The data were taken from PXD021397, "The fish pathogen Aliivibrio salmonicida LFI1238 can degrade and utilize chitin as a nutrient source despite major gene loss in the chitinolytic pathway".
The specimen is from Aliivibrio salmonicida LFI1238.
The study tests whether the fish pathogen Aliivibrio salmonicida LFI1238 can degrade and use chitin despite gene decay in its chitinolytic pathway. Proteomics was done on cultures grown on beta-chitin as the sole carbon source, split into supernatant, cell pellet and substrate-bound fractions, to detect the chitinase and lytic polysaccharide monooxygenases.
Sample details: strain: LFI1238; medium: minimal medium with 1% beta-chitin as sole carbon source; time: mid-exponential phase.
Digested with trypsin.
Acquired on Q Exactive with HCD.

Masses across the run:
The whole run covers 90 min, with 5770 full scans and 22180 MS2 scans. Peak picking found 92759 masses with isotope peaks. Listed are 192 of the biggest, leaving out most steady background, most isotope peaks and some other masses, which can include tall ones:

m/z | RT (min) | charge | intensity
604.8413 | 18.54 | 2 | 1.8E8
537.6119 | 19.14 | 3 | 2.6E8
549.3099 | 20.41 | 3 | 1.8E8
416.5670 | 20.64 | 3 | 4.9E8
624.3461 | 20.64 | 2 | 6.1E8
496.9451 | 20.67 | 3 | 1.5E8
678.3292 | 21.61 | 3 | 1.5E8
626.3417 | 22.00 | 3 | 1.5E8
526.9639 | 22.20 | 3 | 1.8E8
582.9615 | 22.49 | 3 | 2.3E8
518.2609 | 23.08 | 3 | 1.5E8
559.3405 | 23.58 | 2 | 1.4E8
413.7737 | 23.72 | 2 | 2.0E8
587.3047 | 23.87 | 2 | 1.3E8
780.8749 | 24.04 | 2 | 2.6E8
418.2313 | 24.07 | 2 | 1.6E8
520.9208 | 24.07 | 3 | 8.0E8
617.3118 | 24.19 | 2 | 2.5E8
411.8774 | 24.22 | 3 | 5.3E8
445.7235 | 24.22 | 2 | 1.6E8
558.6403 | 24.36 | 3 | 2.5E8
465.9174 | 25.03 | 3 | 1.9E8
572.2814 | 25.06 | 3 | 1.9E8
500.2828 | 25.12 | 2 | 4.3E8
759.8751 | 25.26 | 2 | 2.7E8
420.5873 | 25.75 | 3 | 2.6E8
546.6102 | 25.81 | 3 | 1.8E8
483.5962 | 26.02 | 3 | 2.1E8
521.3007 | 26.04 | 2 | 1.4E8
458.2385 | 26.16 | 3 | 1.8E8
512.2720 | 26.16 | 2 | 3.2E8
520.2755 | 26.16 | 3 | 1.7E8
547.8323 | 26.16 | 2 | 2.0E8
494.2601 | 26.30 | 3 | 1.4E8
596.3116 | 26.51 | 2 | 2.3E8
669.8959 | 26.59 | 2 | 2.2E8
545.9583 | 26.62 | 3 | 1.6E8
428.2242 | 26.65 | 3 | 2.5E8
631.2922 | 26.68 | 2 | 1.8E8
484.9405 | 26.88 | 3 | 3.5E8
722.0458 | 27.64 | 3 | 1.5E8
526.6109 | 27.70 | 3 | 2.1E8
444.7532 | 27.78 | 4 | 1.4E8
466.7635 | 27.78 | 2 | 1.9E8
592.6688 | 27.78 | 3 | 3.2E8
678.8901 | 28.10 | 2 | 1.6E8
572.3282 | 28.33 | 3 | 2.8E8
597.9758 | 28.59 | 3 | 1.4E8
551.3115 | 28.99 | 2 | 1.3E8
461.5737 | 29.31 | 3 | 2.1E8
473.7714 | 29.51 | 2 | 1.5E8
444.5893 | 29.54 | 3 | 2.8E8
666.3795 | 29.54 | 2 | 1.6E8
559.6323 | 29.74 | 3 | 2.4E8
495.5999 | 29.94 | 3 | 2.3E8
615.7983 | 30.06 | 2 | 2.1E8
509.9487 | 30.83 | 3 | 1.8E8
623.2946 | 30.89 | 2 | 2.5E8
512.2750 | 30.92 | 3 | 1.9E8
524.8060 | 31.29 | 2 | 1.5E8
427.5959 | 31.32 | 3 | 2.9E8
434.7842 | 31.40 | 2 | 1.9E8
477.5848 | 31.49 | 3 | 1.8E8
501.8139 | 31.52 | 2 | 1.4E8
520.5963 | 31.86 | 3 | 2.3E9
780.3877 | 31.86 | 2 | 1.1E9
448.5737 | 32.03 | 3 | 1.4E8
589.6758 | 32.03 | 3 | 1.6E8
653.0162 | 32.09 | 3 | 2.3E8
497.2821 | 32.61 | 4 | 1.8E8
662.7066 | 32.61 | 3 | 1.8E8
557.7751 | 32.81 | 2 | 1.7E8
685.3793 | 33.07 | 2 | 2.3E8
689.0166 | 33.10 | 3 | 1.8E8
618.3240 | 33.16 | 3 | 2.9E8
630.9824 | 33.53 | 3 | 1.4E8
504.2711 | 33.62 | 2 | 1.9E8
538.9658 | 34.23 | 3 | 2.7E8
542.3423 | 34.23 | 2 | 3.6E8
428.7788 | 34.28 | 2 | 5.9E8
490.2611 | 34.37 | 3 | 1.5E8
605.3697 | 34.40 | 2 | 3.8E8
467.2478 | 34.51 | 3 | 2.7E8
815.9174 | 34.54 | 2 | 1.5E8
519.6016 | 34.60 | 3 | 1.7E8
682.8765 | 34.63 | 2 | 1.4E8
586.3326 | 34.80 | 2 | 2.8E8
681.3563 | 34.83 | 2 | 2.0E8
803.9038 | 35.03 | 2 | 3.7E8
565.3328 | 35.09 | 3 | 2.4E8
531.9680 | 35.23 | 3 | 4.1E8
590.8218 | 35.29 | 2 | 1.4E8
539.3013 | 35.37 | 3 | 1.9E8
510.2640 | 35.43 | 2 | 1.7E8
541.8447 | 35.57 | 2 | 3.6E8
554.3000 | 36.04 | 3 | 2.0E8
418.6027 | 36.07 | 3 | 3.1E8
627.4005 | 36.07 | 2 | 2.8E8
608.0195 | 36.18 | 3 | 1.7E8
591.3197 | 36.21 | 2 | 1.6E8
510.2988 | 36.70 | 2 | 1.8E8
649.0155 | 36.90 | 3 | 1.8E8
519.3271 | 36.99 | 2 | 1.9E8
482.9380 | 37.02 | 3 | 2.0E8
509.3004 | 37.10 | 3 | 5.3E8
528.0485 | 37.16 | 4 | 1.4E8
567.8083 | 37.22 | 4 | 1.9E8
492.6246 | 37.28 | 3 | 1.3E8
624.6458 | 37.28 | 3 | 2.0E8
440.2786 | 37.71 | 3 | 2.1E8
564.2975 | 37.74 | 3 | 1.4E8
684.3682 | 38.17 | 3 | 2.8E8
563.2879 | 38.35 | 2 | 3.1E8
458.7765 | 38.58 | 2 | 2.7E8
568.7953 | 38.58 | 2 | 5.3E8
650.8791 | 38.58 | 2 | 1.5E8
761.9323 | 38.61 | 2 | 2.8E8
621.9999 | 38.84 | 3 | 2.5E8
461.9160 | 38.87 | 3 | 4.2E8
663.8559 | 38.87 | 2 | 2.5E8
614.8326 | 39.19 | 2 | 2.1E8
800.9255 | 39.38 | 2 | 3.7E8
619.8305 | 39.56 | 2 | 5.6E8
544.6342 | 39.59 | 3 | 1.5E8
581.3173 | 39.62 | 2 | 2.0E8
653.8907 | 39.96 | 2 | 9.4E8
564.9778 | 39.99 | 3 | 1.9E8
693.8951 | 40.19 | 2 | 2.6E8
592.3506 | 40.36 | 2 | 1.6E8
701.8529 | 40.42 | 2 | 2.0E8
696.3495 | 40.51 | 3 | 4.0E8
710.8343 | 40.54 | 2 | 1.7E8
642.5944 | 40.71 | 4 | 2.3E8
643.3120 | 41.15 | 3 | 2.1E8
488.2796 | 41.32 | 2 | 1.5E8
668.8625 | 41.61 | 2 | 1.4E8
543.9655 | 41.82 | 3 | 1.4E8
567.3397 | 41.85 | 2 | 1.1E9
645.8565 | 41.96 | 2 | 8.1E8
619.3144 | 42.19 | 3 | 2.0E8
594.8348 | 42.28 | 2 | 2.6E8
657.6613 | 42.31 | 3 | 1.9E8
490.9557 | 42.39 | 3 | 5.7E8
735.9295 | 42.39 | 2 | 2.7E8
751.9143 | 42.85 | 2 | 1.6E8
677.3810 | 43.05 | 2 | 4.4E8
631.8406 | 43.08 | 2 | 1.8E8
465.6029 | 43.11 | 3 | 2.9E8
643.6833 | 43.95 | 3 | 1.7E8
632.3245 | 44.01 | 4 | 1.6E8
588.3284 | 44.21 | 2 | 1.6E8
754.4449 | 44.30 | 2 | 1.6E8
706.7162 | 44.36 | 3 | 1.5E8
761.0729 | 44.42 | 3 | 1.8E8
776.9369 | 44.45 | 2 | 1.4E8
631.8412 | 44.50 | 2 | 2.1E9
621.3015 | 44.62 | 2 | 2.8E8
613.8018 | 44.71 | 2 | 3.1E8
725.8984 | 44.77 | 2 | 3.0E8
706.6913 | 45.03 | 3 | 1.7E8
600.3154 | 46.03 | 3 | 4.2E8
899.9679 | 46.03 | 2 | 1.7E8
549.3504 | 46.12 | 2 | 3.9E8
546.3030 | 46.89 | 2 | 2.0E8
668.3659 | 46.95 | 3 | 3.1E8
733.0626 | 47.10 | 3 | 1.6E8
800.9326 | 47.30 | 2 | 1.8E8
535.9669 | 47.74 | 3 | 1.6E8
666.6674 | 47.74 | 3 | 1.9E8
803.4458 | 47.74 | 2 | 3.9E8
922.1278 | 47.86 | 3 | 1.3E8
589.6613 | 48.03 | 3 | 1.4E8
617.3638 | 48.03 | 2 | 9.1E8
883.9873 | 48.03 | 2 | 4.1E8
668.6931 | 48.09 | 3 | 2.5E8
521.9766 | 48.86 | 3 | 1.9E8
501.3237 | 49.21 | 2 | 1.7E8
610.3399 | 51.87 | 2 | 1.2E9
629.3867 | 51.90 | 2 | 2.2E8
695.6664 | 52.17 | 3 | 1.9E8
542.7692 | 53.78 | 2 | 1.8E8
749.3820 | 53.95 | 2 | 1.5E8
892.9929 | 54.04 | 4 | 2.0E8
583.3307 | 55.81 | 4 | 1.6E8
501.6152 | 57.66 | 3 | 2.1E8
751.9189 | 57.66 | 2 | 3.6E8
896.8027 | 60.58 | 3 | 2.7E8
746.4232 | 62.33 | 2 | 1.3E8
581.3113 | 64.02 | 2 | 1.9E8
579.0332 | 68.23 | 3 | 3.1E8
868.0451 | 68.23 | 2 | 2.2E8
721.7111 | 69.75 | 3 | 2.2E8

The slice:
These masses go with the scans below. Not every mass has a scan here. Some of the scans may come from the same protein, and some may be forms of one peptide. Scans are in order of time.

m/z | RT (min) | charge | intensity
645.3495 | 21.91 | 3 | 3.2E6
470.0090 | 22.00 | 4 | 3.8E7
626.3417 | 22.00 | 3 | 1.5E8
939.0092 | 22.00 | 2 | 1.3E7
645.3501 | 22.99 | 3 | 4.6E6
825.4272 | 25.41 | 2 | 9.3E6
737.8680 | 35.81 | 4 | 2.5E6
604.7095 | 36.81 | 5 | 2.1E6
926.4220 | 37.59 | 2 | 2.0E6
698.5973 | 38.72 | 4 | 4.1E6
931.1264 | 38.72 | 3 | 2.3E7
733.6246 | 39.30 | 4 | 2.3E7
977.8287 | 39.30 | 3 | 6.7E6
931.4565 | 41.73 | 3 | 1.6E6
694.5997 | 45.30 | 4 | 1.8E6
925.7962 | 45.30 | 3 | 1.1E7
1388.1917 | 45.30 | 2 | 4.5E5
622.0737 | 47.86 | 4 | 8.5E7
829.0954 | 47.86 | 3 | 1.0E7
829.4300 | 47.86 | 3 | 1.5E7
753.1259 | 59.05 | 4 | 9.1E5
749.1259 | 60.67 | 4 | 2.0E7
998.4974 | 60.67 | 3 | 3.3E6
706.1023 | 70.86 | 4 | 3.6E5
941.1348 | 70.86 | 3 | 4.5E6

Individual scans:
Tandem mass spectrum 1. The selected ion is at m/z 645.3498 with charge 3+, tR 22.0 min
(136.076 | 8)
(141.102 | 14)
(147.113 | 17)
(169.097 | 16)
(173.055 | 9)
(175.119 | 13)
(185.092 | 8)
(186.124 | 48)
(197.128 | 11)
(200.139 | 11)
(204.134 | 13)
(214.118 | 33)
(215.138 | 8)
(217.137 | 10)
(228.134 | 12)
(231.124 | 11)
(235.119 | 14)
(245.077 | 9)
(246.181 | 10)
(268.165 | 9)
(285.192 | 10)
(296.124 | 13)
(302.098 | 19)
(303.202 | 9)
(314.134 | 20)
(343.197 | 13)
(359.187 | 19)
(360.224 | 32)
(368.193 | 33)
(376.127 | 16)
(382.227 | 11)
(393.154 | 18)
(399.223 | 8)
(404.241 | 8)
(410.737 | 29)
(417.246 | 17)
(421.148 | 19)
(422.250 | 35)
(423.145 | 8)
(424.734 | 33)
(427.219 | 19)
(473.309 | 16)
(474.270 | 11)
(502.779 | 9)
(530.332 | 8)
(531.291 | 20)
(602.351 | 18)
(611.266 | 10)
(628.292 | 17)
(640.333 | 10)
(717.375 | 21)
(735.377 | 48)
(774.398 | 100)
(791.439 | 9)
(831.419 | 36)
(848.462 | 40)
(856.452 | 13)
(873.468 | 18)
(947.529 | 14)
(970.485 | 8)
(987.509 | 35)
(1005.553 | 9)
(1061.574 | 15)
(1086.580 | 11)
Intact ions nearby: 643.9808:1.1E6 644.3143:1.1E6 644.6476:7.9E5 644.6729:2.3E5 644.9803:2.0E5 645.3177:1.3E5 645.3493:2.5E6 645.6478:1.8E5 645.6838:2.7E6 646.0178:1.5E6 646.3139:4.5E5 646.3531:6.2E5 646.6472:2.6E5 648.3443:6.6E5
Putative peptide: (cam)-VKHPSEIVNVGDEINVK
Est. probability: 0.60
Next best: VK(cam)HPSEIVNVGDEINVK (confidence 0.15); something unlisted (confidence 0.25)
The fragments leave the site open.
Source protein: 30S ribosomal protein S1 (rpsA, B6EIY0), if the peptide is right
Assignments, assuming the first:
mz,ion
774.398,y7
186.124,internal VN-CO
735.377,b6
848.462,b7
987.509,y9
422.250,b3
214.118,internal VN
368.193,b6++
424.734,b7++
360.224,y3
717.375,y6
314.134,internal PSE
531.291,b9++
302.098,internal GDE
427.219,internal PSEI
602.351,y5
873.468,y8
147.113,y1
473.309,y4
1061.574,b9
947.529,b8
235.119,internal HP
296.124,internal PSE-H2O
343.197,y3-NH3
228.134,internal IN
1086.580,y10
200.139,internal IN-CO
474.270,b8++
246.181,y2
640.333,internal PSEIVN
285.192,b2
268.165,b2-NH3
245.077,internal DE
173.055,internal GD
970.485,y9-NH3
185.092,internal PS
404.241,b3-H2O

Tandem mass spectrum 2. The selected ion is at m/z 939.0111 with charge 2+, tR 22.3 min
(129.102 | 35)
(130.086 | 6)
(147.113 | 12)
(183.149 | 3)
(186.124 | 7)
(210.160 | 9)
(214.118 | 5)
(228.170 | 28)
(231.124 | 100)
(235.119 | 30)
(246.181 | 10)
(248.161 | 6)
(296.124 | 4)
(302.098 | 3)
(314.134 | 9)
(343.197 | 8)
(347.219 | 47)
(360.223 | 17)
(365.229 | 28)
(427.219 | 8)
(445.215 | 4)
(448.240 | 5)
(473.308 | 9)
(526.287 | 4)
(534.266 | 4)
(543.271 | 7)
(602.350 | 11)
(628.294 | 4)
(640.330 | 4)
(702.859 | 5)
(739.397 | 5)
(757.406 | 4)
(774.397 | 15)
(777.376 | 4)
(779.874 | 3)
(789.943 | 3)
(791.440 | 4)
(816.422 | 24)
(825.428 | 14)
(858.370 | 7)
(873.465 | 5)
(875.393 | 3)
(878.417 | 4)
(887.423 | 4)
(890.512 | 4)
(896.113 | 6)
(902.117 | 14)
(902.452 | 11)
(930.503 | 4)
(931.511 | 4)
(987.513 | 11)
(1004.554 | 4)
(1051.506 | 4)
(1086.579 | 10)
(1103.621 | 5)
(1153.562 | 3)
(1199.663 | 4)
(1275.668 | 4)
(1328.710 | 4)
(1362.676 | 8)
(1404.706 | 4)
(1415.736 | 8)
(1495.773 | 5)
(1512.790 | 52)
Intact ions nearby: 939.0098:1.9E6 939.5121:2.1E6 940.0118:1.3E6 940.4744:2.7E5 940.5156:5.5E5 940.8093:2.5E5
Putative peptide: VKHPSEIVNVGDEINVK
Est. probability: 0.99
Source protein: 30S ribosomal protein S1 (rpsA, B6EIY0)
Assignments:
mz,ion
1512.790,y14
347.219,b3-H2O
129.102,y1-H2O
235.119,internal HP
365.229,b3
228.170,b2
816.422,b15++
360.223,y3
774.397,y7
825.428,y15++
147.113,y1
987.513,y9
602.350,y5
246.181,y2
1086.579,y10
210.160,b2-H2O
314.134,internal PSE
473.308,y4
1415.736,y13
343.197,y3-NH3
427.219,internal PSEI
186.124,internal VN-CO
130.086,y1-NH3
873.465,y8
214.118,internal VN
702.859,b13++
1103.621,b10
1495.773,y14-NH3
1199.663,y11
640.330,internal PSEIVN
1004.554,b9
791.440,b7
1404.706,b13
296.124,internal PSE-H2O
930.503,precursor-NH3++
890.512,b8
1275.668,b12
526.287,internal PSEIV
1328.710,y12
302.098,internal GDE

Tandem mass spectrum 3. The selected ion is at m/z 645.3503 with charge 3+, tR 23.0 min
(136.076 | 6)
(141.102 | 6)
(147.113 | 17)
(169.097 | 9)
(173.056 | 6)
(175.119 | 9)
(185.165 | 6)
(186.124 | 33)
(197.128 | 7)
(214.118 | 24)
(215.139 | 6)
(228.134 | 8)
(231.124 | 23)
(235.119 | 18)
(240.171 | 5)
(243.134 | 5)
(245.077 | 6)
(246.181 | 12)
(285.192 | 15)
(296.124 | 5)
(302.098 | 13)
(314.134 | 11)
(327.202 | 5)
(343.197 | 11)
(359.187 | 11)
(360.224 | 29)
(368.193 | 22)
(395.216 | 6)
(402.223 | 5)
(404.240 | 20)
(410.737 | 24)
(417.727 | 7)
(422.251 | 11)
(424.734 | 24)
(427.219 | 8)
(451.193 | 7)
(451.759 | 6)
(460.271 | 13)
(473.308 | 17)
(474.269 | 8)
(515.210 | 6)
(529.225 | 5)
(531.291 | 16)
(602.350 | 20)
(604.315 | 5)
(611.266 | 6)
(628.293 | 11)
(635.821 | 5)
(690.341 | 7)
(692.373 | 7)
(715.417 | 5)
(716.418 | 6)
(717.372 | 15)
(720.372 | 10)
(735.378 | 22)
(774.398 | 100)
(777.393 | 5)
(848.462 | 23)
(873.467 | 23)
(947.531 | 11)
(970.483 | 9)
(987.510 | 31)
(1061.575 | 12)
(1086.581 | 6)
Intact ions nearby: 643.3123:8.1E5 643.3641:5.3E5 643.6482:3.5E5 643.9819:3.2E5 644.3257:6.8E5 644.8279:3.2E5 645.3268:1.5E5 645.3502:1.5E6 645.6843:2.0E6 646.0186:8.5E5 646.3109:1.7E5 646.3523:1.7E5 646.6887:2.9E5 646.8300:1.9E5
Against scan 2, the neutral mass is about 57.02 Da heavier. Recurring here: scan 2's y2, y3, y4, y5, y7, y8, y9 and y10. Moved by the same mass: scan 2's b2 to 285.192, b3 to 422.251, b7 to 848.462, b8 to 947.531, b9 to 1061.575.
Putative peptide: (cam)-VKHPSEIVNVGDEINVK
Est. probability: 0.50
Next best: VK(cam)HPSEIVNVGDEINVK (confidence 0.20); something unlisted (confidence 0.30)
The fragments leave the site open.
Source protein: 30S ribosomal protein S1 (rpsA, B6EIY0), if the peptide is right
Assignments, assuming the first:
mz,ion
774.398,y7
186.124,internal VN-CO
987.510,y9
360.224,y3
424.734,b7++
214.118,internal VN
873.467,y8
848.462,b7
735.378,b6
368.193,b6++
404.240,b3-H2O
602.350,y5
235.119,internal HP
147.113,y1
473.308,y4
531.291,b9++
285.192,b2
717.372,y6
302.098,internal GDE
1061.575,b9
246.181,y2
947.531,b8
314.134,internal PSE
343.197,y3-NH3
422.251,b3
970.483,y9-NH3
474.269,b8++
228.134,internal IN
427.219,internal PSEI
451.193,internal HPSE
215.139,internal EI-CO
245.077,internal DE
1086.581,y10
173.056,internal GD
243.134,internal EI
296.124,internal PSE-H2O
327.202,internal IVN

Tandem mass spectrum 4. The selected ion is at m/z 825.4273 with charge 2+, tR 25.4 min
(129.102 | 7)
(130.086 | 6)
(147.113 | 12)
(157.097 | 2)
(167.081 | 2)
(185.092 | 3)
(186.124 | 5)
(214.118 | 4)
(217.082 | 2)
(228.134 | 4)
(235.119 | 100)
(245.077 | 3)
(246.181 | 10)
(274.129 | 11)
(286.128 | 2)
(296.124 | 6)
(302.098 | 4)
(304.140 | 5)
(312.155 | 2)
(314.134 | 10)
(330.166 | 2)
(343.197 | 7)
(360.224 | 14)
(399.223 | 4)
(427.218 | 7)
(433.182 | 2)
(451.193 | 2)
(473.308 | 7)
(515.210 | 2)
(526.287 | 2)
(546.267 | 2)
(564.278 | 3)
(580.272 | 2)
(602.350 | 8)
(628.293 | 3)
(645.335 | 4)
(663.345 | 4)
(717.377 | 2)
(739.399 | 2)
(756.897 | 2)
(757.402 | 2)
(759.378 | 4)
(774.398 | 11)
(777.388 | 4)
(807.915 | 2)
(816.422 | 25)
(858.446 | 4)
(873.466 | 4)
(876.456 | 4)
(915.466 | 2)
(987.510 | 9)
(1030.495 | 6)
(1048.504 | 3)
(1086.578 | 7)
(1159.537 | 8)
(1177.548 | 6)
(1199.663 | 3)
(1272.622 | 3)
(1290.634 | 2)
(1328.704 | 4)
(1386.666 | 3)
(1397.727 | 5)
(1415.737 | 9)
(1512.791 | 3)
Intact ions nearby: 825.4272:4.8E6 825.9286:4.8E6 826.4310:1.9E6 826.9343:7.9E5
Relative to scan 2, this peptide measures about 227.17 Da lighter. The peaks in common include scan 2's y7, y8, y9, y10, y11, y12, y13 and y14. Moved by the same mass: that scan's b7 to 564.278 (b5 here), b8 to 663.345 (b6 here), b9 to 777.388 (b7 here), b10 to 876.456 (b8 here), b12 to 1048.504 (b10 here).
Putative peptide: HPSEIVNVGDEINVK
Est. probability: 0.99
Source protein: 30S ribosomal protein S1 (rpsA, B6EIY0)
Assignments:
mz,ion
235.119,b2
816.422,precursor-H2O++
360.224,y3
147.113,y1
774.398,y7
314.134,internal PSE
246.181,y2
987.510,y9
1415.737,y13
1159.537,b11-H2O
602.350,y5
129.102,y1-H2O
1086.578,y10
427.218,internal PSEI
473.308,y4
343.197,y3-NH3
130.086,y1-NH3
296.124,internal PSE-H2O
1177.548,b11
1030.495,b10-H2O
304.140,b3-H2O
1397.727,y13-H2O
186.124,internal VN-CO
876.456,b8
214.118,internal VN
228.134,internal IN
663.345,b6
873.466,y8
759.378,b7-H2O
645.335,b6-H2O
302.098,internal GDE
1328.704,y12
777.388,b7
858.446,b8-H2O
1512.791,y14
564.278,b5
1386.666,b13-H2O
185.092,internal PS
1199.663,y11
245.077,internal DE
1272.622,b12-H2O
1048.504,b10
757.402,y14++ isotope
526.287,internal PSEIV
546.267,b5-H2O
451.193,b4
433.182,b4-H2O
330.166,internal SEI
756.897,y14++
1290.634,b12
167.081,internal PS-H2O
217.082,internal SE
312.155,internal SEI-H2O
717.377,y6
157.097,internal VG
915.466,b9-H2O
580.272,b11-H2O++

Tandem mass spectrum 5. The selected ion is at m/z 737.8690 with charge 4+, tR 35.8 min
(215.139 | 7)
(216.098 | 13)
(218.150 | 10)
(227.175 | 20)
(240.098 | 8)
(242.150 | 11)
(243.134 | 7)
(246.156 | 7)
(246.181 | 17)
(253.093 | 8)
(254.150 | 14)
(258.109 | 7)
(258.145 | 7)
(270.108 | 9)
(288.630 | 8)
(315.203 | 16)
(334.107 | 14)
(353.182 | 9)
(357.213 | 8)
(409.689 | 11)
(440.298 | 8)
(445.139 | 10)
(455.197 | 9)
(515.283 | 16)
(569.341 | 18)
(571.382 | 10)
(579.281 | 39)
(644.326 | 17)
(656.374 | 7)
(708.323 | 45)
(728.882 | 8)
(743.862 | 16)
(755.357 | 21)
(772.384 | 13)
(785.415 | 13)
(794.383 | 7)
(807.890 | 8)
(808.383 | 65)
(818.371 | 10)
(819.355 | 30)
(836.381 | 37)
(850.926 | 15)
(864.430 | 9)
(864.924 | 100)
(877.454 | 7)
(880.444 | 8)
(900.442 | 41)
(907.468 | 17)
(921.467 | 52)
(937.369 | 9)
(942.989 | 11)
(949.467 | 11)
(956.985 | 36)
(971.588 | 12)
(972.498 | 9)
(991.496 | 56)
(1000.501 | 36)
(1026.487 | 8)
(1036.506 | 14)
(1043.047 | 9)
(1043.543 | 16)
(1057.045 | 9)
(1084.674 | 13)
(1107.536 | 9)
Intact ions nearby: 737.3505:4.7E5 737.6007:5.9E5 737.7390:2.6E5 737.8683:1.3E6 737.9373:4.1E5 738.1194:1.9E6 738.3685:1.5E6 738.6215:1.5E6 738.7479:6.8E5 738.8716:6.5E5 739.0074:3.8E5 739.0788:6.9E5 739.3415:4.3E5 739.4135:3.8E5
Putative peptide: RAVIESEN(deam)SVERDELLASLQEGM(ox)EVK
Est. probability: 0.99
Source protein: 30S ribosomal protein S1 (rpsA, B6EIY0)
Assignments:
mz,ion
864.924,b15++
808.383,b14++
991.496,b18-H2O++
921.467,b16++
708.323,y6
900.442,b8
579.281,y5
836.381,y7
956.985,b17++
1000.501,b18++
819.355,y7-NH3
227.175,internal LL
569.341,b5
246.181,y2
644.326,y6-CH4SO
515.283,y5-CH4SO
743.862,b13++
1043.543,y10-CH4SO
334.107,internal EGM(ox)
1036.506,y9
772.384,y7-CH4SO
785.415,b7
409.689,y7-H2O++
949.467,y8
242.150,internal LQ
818.371,y7-H2O
1107.536,y10
972.498,y17-H2O++
1057.045,b19++
240.098,internal QE-H2O
440.298,b4
357.213,y3-H2O
258.109,internal QE
215.139,internal IE-CO
243.134,internal IE
656.374,b6

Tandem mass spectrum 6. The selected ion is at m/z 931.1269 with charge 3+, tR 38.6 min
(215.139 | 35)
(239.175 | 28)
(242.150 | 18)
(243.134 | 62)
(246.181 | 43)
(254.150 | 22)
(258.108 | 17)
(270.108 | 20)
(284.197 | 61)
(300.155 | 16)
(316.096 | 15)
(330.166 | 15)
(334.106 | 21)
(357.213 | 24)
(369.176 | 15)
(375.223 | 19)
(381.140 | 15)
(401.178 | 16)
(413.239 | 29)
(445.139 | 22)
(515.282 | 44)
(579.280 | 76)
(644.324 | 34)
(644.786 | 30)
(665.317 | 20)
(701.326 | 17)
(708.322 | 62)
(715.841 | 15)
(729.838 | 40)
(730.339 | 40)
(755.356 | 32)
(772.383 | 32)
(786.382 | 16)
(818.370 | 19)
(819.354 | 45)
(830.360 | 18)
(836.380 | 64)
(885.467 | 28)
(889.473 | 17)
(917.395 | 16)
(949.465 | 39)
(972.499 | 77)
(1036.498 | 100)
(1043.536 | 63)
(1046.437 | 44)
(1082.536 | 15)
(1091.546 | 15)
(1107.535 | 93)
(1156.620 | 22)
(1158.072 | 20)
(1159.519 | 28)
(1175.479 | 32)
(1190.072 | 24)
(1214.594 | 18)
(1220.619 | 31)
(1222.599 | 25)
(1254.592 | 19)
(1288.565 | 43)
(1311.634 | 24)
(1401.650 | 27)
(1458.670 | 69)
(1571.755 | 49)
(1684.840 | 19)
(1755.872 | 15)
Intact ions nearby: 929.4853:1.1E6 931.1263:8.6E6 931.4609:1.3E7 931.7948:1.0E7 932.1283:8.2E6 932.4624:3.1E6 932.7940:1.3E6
Against scan 5, this peptide measures about 157.09 Da lighter. The peaks in common include scan 5's y2, y5, y6, y7, y8, y9 and y10. Moved by the same mass, divided by the ion's charge: that scan's b13++ to 665.317 (b12++ here), b14++ to 729.838 (b13++ here), b15++ to 786.382 (b14++ here).
Putative peptide: AVIESENSVERDELLASLQEGM(ox)EVK
Est. probability: 0.99
Source protein: 30S ribosomal protein S1 (rpsA, B6EIY0)
Assignments:
mz,ion
1036.498,y9
1107.535,y10
972.499,y17-H2O++
579.280,y5
1458.670,b13
836.380,y7
1043.536,y10-CH4SO
708.322,y6
243.134,internal IE
284.197,b3
1571.755,b14
819.354,y7-NH3
515.282,y5-CH4SO
246.181,y2
730.339,b13++ isotope
729.838,b13++
949.465,y8
215.139,internal IE-CO
644.324,y6-CH4SO
772.383,y7-CH4SO
1220.619,y11
413.239,b4
885.467,y8-CH4SO
1222.599,y22-CH4SO++
1190.072,y21++
357.213,y3-H2O
1156.620,y11-CH4SO
334.106,internal EGM(ox)
1158.072,y21-CH4SO++
665.317,b12++
1254.592,y22++
1684.840,b15
818.370,y7-H2O
375.223,y3
242.150,internal LQ
1214.594,b11
258.108,internal QE
786.382,b14++
401.178,internal ERD
316.096,internal EGM(ox)-H2O
1755.872,b16
330.166,internal IES

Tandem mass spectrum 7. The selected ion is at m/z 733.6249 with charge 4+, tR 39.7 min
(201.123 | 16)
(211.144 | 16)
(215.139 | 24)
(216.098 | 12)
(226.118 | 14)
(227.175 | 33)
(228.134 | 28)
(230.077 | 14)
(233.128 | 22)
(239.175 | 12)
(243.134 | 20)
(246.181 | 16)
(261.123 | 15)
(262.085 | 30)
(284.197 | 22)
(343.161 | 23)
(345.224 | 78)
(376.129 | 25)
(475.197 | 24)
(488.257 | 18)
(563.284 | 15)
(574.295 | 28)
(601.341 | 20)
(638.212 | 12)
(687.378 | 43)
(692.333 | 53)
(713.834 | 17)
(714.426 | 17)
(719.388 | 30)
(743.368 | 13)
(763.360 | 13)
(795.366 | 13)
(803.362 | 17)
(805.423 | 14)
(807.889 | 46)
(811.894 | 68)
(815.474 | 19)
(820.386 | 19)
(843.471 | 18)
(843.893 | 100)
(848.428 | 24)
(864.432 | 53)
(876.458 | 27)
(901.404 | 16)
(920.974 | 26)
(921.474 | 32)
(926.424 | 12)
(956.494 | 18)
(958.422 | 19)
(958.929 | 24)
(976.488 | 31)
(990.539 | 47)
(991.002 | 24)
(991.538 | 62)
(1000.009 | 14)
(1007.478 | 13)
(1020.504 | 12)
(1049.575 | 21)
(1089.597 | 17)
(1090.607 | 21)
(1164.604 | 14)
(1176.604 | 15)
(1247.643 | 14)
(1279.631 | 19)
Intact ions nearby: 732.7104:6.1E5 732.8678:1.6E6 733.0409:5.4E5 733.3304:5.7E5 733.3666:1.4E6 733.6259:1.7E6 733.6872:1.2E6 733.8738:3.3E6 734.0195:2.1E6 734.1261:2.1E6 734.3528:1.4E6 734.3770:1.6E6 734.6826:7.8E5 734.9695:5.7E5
Putative peptide: RAVIESENSVERDELLASLQEGMEVK
Est. probability: 0.90
Source protein: 30S ribosomal protein S1 (rpsA, B6EIY0)
Assignments:
mz,ion
864.432,b15++
692.333,y6
807.889,b14++
921.474,b16++ isotope
920.974,b16++
991.002,b18-H2O++
284.197,internal AVI
820.386,y7
956.494,b17++
488.257,y4-H2O
803.362,y7-NH3
246.181,y2
563.284,y5
1000.009,b18++
743.368,b13++
1020.504,y9
Probably co-isolated: M(ox)NNVFEIINQAR [z=2] - b2 262.085, b3 376.129, b4 475.197, y5 601.341, y6 714.426, y7 843.471, y8 990.539

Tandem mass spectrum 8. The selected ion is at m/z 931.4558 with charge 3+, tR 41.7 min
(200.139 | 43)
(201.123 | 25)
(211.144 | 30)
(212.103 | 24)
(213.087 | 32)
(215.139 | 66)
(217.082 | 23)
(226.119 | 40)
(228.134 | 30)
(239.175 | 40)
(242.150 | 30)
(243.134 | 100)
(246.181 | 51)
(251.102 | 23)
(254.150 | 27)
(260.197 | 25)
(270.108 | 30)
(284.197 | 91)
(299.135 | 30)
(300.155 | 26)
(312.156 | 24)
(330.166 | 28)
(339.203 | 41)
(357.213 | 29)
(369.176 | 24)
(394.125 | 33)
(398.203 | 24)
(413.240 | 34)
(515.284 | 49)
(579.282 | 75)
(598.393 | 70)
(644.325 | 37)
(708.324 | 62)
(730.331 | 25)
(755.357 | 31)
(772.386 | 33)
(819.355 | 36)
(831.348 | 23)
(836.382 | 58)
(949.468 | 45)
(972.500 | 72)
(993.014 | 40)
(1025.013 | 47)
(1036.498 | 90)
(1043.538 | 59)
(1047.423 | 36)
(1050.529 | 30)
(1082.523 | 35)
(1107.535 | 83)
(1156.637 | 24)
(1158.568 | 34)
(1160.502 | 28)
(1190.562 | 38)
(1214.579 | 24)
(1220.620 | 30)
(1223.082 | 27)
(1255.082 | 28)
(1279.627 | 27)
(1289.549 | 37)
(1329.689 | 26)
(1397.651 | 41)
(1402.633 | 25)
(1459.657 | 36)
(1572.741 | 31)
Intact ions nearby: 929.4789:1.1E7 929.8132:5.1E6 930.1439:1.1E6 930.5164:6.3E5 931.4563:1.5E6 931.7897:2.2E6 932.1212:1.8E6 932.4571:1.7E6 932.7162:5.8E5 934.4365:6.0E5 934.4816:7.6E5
Against scan 6, the neutral mass is about 0.99 Da heavier. The peaks in common include that scan's y2, y5, y6, y7, y8, y9, y10 and y11. Moved by the same mass, divided by the ion's charge: scan 6's b13 to 1459.657, b13++ to 730.331, b14 to 1572.741, y21++ to 1190.562, y22++ to 1255.082.
Putative peptide: AVIESEN(deam)SVERDELLASLQEGM(ox)EVK
Est. probability: 0.98
Source protein: 30S ribosomal protein S1 (rpsA, B6EIY0)
Assignments:
mz,ion
284.197,b3
1036.498,y9
1107.535,y10
579.282,y5
972.500,y17-H2O++
708.324,y6
1043.538,y10-CH4SO
836.382,y7
246.181,y2
515.284,y5-CH4SO
1025.013,y18++
949.468,y8
993.014,y18-CH4SO++
1190.562,y21++
644.325,y6-CH4SO
819.355,y7-NH3
1459.657,b13
1082.523,y19++
413.240,b4
1158.568,y21-CH4SO++
772.386,y7-CH4SO
1572.741,b14
1220.620,y11
1050.529,y19-CH4SO++
357.213,y3-H2O
1255.082,y22++
330.166,internal IES
1223.082,y22-CH4SO++
730.331,b13++
312.156,internal IES-H2O

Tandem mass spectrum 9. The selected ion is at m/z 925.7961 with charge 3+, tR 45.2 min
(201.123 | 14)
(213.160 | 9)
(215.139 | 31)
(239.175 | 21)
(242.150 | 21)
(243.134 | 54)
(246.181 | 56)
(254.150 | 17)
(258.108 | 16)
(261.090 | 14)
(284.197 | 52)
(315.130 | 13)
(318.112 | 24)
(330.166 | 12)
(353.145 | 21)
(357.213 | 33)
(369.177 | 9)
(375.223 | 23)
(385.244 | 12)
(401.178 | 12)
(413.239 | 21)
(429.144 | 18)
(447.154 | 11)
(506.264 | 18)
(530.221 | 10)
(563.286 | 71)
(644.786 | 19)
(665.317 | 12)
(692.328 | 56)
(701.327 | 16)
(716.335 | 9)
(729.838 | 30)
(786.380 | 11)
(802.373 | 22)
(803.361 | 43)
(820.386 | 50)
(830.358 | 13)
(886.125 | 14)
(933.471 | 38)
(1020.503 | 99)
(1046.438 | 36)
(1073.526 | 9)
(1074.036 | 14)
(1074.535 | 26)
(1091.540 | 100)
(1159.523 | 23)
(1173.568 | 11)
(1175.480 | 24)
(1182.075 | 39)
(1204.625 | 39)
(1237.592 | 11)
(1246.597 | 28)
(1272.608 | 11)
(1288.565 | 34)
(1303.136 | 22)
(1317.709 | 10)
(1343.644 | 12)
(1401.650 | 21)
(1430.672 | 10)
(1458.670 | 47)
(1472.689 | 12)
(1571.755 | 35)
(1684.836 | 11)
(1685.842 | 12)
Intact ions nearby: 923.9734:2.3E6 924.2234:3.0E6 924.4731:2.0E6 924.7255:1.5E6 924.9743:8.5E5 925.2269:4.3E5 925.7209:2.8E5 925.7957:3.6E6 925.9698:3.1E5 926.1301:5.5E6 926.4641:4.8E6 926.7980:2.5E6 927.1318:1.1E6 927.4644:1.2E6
Compared with scan 6, this peptide measures about 15.99 Da lighter. Shared peaks include that scan's b12++, b13, b13++, b14, b14++, b15, y2 and y3. Moved by the same mass: that scan's y5 to 563.286, y6 to 692.328, y7 to 820.386, y8 to 933.471, y9 to 1020.503.
Putative peptide: AVIESENSVERDELLASLQEGMEVK
Est. probability: 0.99
Source protein: 30S ribosomal protein S1 (rpsA, B6EIY0)
Assignments:
mz,ion
1091.540,y10
1020.503,y9
563.286,y5
692.328,y6
246.181,y2
243.134,internal IE
284.197,b3
820.386,y7
1458.670,b13
803.361,y7-NH3
1204.625,y11
1182.075,y21++
933.471,y8
1571.755,b14
357.213,y3-H2O
215.139,internal IE-CO
729.838,b13++
1246.597,y22++
1074.535,y19++ isotope
318.112,internal EGM
375.223,y3
802.373,y7-H2O
1303.136,y23++
413.239,b4
242.150,internal LQ
506.264,y4
258.108,internal QE
1074.036,y19++
201.123,internal SL
261.090,internal ME
315.130,internal QEG
665.317,b12++
330.166,internal IES
385.244,a4
1685.842,b15 isotope
401.178,internal ERD
1237.592,y22-H2O++
447.154,internal EGME
786.380,b14++
1173.568,y21-NH3++
1684.836,b15
1317.709,y12
530.221,internal ERDE
1430.672,a13
1073.526,y10-H2O
213.160,internal VI

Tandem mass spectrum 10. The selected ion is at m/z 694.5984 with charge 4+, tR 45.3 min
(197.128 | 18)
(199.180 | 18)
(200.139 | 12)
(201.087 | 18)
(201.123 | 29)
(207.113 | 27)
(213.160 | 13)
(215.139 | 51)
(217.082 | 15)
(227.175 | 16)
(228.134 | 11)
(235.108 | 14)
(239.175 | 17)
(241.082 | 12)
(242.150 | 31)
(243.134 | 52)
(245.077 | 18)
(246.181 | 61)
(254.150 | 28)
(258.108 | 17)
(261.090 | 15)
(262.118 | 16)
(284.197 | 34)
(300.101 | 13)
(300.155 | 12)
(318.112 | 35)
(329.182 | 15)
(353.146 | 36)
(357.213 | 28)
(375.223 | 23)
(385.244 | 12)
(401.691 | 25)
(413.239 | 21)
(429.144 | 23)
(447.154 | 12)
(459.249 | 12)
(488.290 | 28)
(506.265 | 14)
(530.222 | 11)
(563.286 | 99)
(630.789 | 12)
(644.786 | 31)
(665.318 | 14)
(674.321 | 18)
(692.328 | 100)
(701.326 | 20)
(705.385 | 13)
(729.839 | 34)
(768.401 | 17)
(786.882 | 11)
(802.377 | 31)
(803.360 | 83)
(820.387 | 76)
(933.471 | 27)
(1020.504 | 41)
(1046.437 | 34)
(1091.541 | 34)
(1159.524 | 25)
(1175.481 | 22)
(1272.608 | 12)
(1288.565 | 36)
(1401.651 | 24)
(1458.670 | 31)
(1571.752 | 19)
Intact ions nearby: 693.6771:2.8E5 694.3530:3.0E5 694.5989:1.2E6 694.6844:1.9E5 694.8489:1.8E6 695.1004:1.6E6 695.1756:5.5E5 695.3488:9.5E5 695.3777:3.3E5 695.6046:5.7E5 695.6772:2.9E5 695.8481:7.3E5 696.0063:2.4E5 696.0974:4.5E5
The same neutral mass as scan 9, in a different charge state and at about the same time. The peaks in common include that scan's y3, y4, y5, y6, y7, y8, y9 and y10.
Putative peptide: AVIESENSVERDELLASLQEGMEVK
Est. probability: 0.99
Source protein: 30S ribosomal protein S1 (rpsA, B6EIY0)
Assignments:
mz,ion
692.328,y6
563.286,y5
803.360,y7-NH3
820.387,y7
246.181,y2
243.134,internal IE
215.139,internal IE-CO
1020.504,y9
318.112,internal EGM
284.197,b3
1091.541,y10
729.839,b13++
1458.670,b13
802.377,y7-H2O
242.150,internal LQ
201.123,internal SL
357.213,y3-H2O
933.471,y8
401.691,y7-H2O++
375.223,y3
413.239,b4
1571.752,b14
674.321,y6-H2O
199.180,internal LL-CO
245.077,internal DE
258.108,internal QE
227.175,internal LL
261.090,internal ME
329.182,internal SLQ
217.082,internal ES
506.265,y4
665.318,b12++
213.160,internal VI
300.101,internal EGM-H2O
447.154,internal EGME
385.244,a4
530.222,internal ERDE

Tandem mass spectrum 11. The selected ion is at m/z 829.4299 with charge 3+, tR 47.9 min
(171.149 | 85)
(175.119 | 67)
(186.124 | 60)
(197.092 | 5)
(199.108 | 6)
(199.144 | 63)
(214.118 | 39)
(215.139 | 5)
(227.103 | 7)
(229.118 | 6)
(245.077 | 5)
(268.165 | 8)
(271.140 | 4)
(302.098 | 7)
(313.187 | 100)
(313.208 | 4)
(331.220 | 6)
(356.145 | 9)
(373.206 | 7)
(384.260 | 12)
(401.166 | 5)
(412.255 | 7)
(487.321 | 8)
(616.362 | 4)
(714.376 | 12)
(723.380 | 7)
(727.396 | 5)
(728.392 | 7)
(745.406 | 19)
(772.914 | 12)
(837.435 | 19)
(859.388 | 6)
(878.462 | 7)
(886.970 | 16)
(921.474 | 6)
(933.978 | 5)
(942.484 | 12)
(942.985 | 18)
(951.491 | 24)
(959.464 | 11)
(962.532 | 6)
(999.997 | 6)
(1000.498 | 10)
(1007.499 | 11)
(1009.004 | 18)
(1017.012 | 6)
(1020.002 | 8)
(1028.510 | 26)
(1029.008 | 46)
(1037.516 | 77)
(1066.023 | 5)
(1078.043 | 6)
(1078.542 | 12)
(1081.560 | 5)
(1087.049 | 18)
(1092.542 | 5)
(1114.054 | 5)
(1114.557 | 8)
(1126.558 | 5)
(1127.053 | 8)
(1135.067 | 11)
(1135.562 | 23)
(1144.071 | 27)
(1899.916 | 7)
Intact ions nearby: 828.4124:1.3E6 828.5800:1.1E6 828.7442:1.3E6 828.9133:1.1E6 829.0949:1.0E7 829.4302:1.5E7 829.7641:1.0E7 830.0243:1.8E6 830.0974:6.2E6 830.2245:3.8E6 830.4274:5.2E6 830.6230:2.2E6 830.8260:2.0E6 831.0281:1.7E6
Putative peptide: VVNVGDEVEVMVLEIDEERRR as its M+1 isotope
Est. probability: 0.99
Source protein: 30S ribosomal protein S1 (rpsA, B6EIY0)
Assignments:
mz,ion
313.187,b3
171.149,a2
1037.516,y17++
175.119,y1
199.144,b2
186.124,internal VN-CO
1029.008,y17-NH3++
214.118,internal VN
1144.071,y19++
1028.510,y17-H2O++
951.491,y15++
1135.562,y19-NH3++
837.435,y13++
745.406,y5
1087.049,y18++
942.985,y15-NH3++
1009.004,y16++
886.970,y14++
714.376,y11-H2O++
772.914,y12++
942.484,y15-H2O++
1078.542,y18-NH3++
384.260,a4
1135.067,y19-H2O++
1000.498,y16-NH3++
487.321,y3
723.380,y11++
878.462,y14-NH3++
373.206,y5++
412.255,b4
302.098,internal GDE
999.997,y16-H2O++
229.118,internal EV
331.220,y2
245.077,internal DE
727.396,y5-H2O
401.166,internal VGDE
313.208,y2-H2O
271.140,internal NVG
616.362,y4

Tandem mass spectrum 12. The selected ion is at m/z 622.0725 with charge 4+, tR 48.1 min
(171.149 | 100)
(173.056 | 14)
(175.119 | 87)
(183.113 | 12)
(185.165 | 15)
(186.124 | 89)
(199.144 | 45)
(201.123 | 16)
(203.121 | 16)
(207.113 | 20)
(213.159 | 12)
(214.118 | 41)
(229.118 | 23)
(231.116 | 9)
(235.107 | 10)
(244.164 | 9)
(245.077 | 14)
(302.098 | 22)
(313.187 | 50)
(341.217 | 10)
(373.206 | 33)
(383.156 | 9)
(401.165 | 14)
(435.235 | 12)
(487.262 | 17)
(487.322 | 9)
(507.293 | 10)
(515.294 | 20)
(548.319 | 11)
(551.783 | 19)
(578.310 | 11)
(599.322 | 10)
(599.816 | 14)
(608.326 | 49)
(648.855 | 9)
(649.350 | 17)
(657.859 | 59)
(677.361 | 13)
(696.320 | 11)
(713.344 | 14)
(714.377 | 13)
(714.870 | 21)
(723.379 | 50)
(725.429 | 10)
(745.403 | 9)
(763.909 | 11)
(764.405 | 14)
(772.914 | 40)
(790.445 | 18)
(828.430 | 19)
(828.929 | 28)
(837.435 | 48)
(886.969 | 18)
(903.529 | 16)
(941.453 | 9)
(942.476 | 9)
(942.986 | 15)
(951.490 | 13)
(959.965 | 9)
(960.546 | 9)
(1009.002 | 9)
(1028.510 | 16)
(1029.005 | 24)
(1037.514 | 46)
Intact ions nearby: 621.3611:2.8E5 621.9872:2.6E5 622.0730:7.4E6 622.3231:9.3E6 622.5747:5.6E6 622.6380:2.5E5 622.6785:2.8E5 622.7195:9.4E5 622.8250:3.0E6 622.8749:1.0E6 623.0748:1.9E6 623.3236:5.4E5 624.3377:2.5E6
Putative peptide: VVNVGDEVEVMVLEIDEERRR
Est. probability: 0.99
Source protein: 30S ribosomal protein S1 (rpsA, B6EIY0)
Assignments:
mz,ion
171.149,a2
186.124,internal VN-CO
175.119,y1
657.859,y10++
723.379,y11++
313.187,b3
608.326,y9++
837.435,y13++
1037.514,y17++
199.144,b2
214.118,internal VN
772.914,y12++
373.206,y5++
828.929,y13-NH3++
1029.005,y17-NH3++
229.118,internal EV
302.098,internal GDE
714.870,y11-NH3++
828.430,y13-H2O++
551.783,y8++
886.969,y14++
487.262,y7++
649.350,y10-NH3++
1028.510,y17-H2O++
203.121,internal VM-CO
201.123,internal EV-CO
942.986,y15-NH3++
185.165,internal VL-CO
599.816,y9-NH3++
173.056,internal GD
713.344,b7
245.077,internal DE
764.405,y12-NH3++
401.165,internal VGDE
714.377,y11-H2O++
951.490,y15++
213.159,internal VL
763.909,y12-H2O++
696.320,b7-NH3
599.322,y9-H2O++
745.403,y5
648.855,y10-H2O++
1009.002,y16++
941.453,b9
942.476,y15-H2O++
487.322,y3
231.116,internal VM
244.164,y3++

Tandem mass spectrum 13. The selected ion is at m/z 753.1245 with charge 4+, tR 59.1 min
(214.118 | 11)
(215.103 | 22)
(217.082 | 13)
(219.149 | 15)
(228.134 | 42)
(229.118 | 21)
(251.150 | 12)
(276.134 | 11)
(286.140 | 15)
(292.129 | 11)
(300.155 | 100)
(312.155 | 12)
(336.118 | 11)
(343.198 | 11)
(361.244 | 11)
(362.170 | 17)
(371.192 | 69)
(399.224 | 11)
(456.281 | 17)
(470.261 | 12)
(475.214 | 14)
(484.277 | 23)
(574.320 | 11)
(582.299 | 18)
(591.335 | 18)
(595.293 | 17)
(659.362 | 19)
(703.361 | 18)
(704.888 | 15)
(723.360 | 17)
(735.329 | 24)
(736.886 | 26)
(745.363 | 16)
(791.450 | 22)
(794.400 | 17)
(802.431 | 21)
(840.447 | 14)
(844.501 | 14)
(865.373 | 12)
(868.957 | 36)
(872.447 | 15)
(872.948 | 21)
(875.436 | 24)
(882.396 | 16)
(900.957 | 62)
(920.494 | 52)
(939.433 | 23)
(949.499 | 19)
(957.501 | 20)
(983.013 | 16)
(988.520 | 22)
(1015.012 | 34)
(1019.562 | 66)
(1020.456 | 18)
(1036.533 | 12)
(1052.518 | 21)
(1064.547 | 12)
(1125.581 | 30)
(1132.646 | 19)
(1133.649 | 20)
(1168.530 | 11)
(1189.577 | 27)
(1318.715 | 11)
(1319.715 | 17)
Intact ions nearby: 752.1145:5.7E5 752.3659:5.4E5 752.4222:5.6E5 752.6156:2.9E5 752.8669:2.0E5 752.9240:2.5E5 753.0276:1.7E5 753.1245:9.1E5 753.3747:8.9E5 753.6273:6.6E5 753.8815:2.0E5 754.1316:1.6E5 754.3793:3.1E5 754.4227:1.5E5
Putative peptide: NLTDYGAFVDLGGVDGLLHITDMAW(diox)KR
Est. probability: 0.55
Next best: NLTDYGAFVDLGGVDGLLHITDM(diox)AWKR (confidence 0.35)
The fragments leave the site open.
Source protein: 30S ribosomal protein S1 (rpsA, B6EIY0)
Assignments, assuming the first:
mz,ion
900.957,y16++
228.134,b2
1015.012,y18++
1189.577,y9
736.886,y12++
735.329,b7
939.433,y7
1052.518,y8
872.948,y15++ isotope
957.501,y17++
723.360,y5
362.170,internal FVD
794.400,y13++
595.293,y9++
882.396,b8
286.140,internal DLG
872.447,y15++
312.155,b3-NH3
865.373,b8-NH3
1064.547,y19++
399.224,internal DGLL
292.129,internal YGA
336.118,internal DYG
214.118,internal GGV
276.134,internal GAF

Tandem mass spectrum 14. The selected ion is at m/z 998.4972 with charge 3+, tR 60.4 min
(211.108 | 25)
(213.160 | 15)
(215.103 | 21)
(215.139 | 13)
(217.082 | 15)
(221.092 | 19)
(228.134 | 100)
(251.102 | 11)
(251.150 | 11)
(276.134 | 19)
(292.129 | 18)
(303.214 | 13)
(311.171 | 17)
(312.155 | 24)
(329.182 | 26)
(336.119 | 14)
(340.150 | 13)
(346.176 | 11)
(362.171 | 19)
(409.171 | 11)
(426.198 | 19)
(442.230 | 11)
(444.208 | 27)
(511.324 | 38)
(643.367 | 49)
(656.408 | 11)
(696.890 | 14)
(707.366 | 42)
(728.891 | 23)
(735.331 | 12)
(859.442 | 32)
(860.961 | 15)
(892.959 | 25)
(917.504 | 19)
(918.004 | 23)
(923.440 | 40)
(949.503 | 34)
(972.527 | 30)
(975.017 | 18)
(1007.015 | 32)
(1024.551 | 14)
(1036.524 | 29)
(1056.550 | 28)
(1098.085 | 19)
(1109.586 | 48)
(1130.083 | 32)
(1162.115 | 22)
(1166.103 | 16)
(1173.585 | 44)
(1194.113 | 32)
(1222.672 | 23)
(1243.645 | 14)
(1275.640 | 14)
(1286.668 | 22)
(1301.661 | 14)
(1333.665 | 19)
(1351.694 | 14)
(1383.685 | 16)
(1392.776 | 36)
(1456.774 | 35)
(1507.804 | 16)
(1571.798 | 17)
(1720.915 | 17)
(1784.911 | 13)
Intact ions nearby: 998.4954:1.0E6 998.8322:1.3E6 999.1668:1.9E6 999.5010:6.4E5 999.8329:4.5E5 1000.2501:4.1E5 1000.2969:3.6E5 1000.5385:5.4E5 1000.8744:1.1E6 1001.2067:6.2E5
Putative peptide: NLTDYGAFVDLGGVDGLLHITDM(ox)AWKR
Est. probability: 0.99
Source protein: 30S ribosomal protein S1 (rpsA, B6EIY0)
Assignments:
mz,ion
228.134,b2
643.367,y5-CH4SO
1109.586,y9-CH4SO
1173.585,y9
707.366,y5
923.440,y7
1392.776,y12-CH4SO
1456.774,y12
949.503,y17++
1007.015,y18++
1130.083,y20++
859.442,y7-CH4SO
1194.113,y22++
972.527,y8-CH4SO
1036.524,y8
1056.550,y19++
444.208,b4
329.182,b3
892.959,y16++
211.108,b2-NH3
312.155,b3-NH3
918.004,y17-CH4SO++ isotope
1222.672,y10-CH4SO
728.891,y12++
1162.115,y22-CH4SO++
1286.668,y10
215.103,internal VD
362.171,internal FVD
221.092,internal YG
1098.085,y20-CH4SO++
276.134,internal GAF
917.504,y17-CH4SO++
426.198,b4-H2O
292.129,internal YGA
975.017,y18-CH4SO++
311.171,b3-H2O
1571.798,y13
1720.915,y16-CH4SO
1507.804,y13-CH4SO
1383.685,y25++
217.082,internal TD
860.961,y16-CH4SO++
1024.551,y19-CH4SO++
1243.645,y23-CH4SO++
696.890,y12-CH4SO++
1275.640,y23++
336.119,internal DYG
1784.911,y16
303.214,y2
215.139,internal LT
735.331,b7
251.150,internal LH

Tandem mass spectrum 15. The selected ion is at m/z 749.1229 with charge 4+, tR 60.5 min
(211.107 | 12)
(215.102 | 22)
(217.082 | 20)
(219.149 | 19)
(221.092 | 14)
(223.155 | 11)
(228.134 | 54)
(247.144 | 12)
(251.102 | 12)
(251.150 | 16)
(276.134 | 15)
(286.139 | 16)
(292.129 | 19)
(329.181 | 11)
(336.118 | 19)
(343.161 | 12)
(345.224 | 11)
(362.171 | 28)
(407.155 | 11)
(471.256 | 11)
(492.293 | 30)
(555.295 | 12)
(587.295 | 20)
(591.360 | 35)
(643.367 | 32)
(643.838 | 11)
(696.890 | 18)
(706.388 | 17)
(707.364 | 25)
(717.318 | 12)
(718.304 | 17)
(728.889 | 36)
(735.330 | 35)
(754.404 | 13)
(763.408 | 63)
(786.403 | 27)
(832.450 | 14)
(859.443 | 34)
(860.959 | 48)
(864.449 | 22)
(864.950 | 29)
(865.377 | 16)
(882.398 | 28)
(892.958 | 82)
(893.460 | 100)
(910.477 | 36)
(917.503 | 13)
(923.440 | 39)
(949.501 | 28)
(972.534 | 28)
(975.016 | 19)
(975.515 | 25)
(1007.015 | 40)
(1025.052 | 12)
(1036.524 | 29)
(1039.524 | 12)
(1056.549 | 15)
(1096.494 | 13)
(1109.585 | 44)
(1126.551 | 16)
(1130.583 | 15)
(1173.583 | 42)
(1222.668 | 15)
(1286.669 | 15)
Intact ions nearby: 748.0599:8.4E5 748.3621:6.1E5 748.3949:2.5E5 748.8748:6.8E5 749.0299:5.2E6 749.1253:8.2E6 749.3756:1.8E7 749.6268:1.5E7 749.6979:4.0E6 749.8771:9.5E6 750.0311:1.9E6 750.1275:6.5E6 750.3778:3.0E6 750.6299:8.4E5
The same neutral mass as scan 14, in a different charge state and at about the same time. Recurring here: that scan's y8, y9, y10, y12++, y16++, y17++, y18++ and y19++.
Putative peptide: NLTDYGAFVDLGGVDGLLHITDM(ox)AWKR
Est. probability: 0.99
Source protein: 30S ribosomal protein S1 (rpsA, B6EIY0)
Assignments:
mz,ion
893.460,y16++ isotope
892.958,y16++
228.134,b2
860.959,y16-CH4SO++
1109.585,y9-CH4SO
1173.583,y9
1007.015,y18++
923.440,y7
728.889,y12++
735.330,b7
859.443,y7-CH4SO
643.367,y5-CH4SO
864.950,y15++ isotope
1036.524,y8
362.171,internal FVD
949.501,y17++
882.398,b8
786.403,y13++
707.364,y5
975.515,y18-CH4SO++ isotope
864.449,y15++
587.295,y9++
336.118,internal DYG
292.129,internal YGA
975.016,y18-CH4SO++
696.890,y12-CH4SO++
718.304,b7-NH3
865.377,b8-NH3
286.139,internal DLG
276.134,internal GAF
1222.668,y10-CH4SO
1286.669,y10
1056.549,y19++
832.450,y15-CH4SO++
754.404,y13-CH4SO++
917.503,y17-CH4SO++
1096.494,b10
555.295,y9-CH4SO++
211.107,b2-NH3
717.318,b7-H2O
343.161,internal DLGG
329.181,b3
643.838,y10++
407.155,internal DYGA
Probably co-isolated: ANESDVKDLFSEFGDVFAVR [z=3] - y3 345.224, y4 492.293, y5 591.360, y6 706.388, y7 763.408, y8 910.477, y9 1039.524, y10 1126.551

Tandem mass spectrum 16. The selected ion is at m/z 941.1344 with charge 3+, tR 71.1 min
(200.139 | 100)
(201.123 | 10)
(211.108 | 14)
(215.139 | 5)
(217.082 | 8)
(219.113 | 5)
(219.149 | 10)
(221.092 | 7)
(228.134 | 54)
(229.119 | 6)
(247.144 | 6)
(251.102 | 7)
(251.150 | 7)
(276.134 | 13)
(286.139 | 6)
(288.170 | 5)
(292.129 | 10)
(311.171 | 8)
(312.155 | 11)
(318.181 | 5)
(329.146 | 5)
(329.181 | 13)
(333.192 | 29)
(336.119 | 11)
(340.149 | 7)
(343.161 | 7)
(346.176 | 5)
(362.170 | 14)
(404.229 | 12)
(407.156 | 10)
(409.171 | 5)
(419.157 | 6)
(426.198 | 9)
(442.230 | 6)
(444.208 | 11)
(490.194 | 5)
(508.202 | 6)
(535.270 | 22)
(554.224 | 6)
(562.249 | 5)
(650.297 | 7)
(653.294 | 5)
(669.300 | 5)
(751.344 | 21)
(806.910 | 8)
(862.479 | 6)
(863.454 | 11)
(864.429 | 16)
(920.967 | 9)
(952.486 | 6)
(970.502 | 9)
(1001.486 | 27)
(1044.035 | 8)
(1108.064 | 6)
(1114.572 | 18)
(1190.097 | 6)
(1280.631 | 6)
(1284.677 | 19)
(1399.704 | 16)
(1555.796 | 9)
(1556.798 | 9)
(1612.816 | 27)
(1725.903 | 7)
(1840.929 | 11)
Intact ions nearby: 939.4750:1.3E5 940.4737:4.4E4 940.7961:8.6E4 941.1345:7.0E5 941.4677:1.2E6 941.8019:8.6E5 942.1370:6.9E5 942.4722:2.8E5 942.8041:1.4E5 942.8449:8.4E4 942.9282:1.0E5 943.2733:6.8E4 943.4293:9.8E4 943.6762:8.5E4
Relative to scan 15, this peptide measures about 172.08 Da lighter. Recurring here: that scan's b2 and b3. Moved by the same mass: that scan's y5 to 535.270 (y4 here), y7 to 751.344 (y6 here), y8 to 864.429 (y7 here), y9 to 1001.486 (y8 here), y10 to 1114.572 (y9 here).
Putative peptide: NLTDYGAFVDLGGVDGLLHITDMAWK
Est. probability: 0.99
Source protein: 30S ribosomal protein S1 (rpsA, B6EIY0)
Assignments:
mz,ion
200.139,a2
228.134,b2
333.192,y2
1001.486,y8
1612.816,y15
535.270,y4
751.344,y6
1284.677,y11
1114.572,y9
1399.704,y12
864.429,y7
362.170,internal FVD
211.108,b2-NH3
329.181,b3
276.134,internal GAF
404.229,y3
444.208,b4
1840.929,y17
312.155,b3-NH3
336.119,internal DYG
863.454,y16++
201.123,internal DL-CO
407.156,internal DYGA
292.129,internal YGA
219.149,internal FV-CO
1556.798,y14 isotope
920.967,y17++
426.198,b4-H2O
1555.796,y14
970.502,y18++
311.171,b3-H2O
217.082,internal TD
806.910,y15++
1044.035,y19++
1725.903,y16
221.092,internal YG
343.161,internal DLGG
251.150,internal LH
650.297,y5
1108.064,y21++
247.144,internal FV
419.157,internal TDMA
286.139,internal DLG
229.119,internal DL
329.146,internal GGVD
215.139,internal LT
219.113,internal AF
318.181,internal AFV

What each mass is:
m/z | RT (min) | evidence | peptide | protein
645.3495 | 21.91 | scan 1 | (cam)-VKHPSEIVNVGDEINVK (uncertain) | rpsA, if the peptide is right
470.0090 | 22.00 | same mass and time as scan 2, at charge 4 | VKHPSEIVNVGDEINVK | rpsA
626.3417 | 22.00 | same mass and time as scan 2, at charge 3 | VKHPSEIVNVGDEINVK | rpsA
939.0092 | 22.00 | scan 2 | VKHPSEIVNVGDEINVK | rpsA
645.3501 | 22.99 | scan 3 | (cam)-VKHPSEIVNVGDEINVK (uncertain) | rpsA, if the peptide is right
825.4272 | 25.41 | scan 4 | HPSEIVNVGDEINVK | rpsA
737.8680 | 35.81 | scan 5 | RAVIESEN(deam)SVERDELLASLQEGM(ox)EVK | rpsA
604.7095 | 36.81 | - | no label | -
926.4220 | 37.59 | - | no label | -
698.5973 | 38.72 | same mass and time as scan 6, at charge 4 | AVIESENSVERDELLASLQEGM(ox)EVK | rpsA
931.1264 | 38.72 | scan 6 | AVIESENSVERDELLASLQEGM(ox)EVK | rpsA
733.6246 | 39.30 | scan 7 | RAVIESENSVERDELLASLQEGMEVK | rpsA
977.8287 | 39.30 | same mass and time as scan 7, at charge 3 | RAVIESENSVERDELLASLQEGMEVK | rpsA
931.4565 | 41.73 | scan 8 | AVIESEN(deam)SVERDELLASLQEGM(ox)EVK | rpsA
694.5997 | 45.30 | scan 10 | AVIESENSVERDELLASLQEGMEVK | rpsA
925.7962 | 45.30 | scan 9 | AVIESENSVERDELLASLQEGMEVK | rpsA
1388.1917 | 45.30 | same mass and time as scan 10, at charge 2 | AVIESENSVERDELLASLQEGMEVK | rpsA
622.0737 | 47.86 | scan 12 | VVNVGDEVEVMVLEIDEERRR | rpsA
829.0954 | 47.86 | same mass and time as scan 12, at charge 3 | VVNVGDEVEVMVLEIDEERRR | rpsA
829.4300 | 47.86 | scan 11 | VVNVGDEVEVMVLEIDEERRR as its M+1 isotope | rpsA
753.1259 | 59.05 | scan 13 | NLTDYGAFVDLGGVDGLLHITDMAW(diox)KR (site uncertain) | rpsA
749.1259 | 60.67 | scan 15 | NLTDYGAFVDLGGVDGLLHITDM(ox)AWKR | rpsA
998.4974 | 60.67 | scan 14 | NLTDYGAFVDLGGVDGLLHITDM(ox)AWKR | rpsA
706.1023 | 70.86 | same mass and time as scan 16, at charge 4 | NLTDYGAFVDLGGVDGLLHITDMAWK | rpsA
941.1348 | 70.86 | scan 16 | NLTDYGAFVDLGGVDGLLHITDMAWK | rpsA

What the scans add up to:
- Scans 2, 4, 5, 6, 7, 8, 9, 10, 11, 12, 13, 14, 15 and 16: 7 peptides of 30S ribosomal protein S1 (rpsA, B6EIY0). These scans cover residues 171-196, 201-244 and 321-341 of its 557 residues. Scans 1 and 3 may belong here too.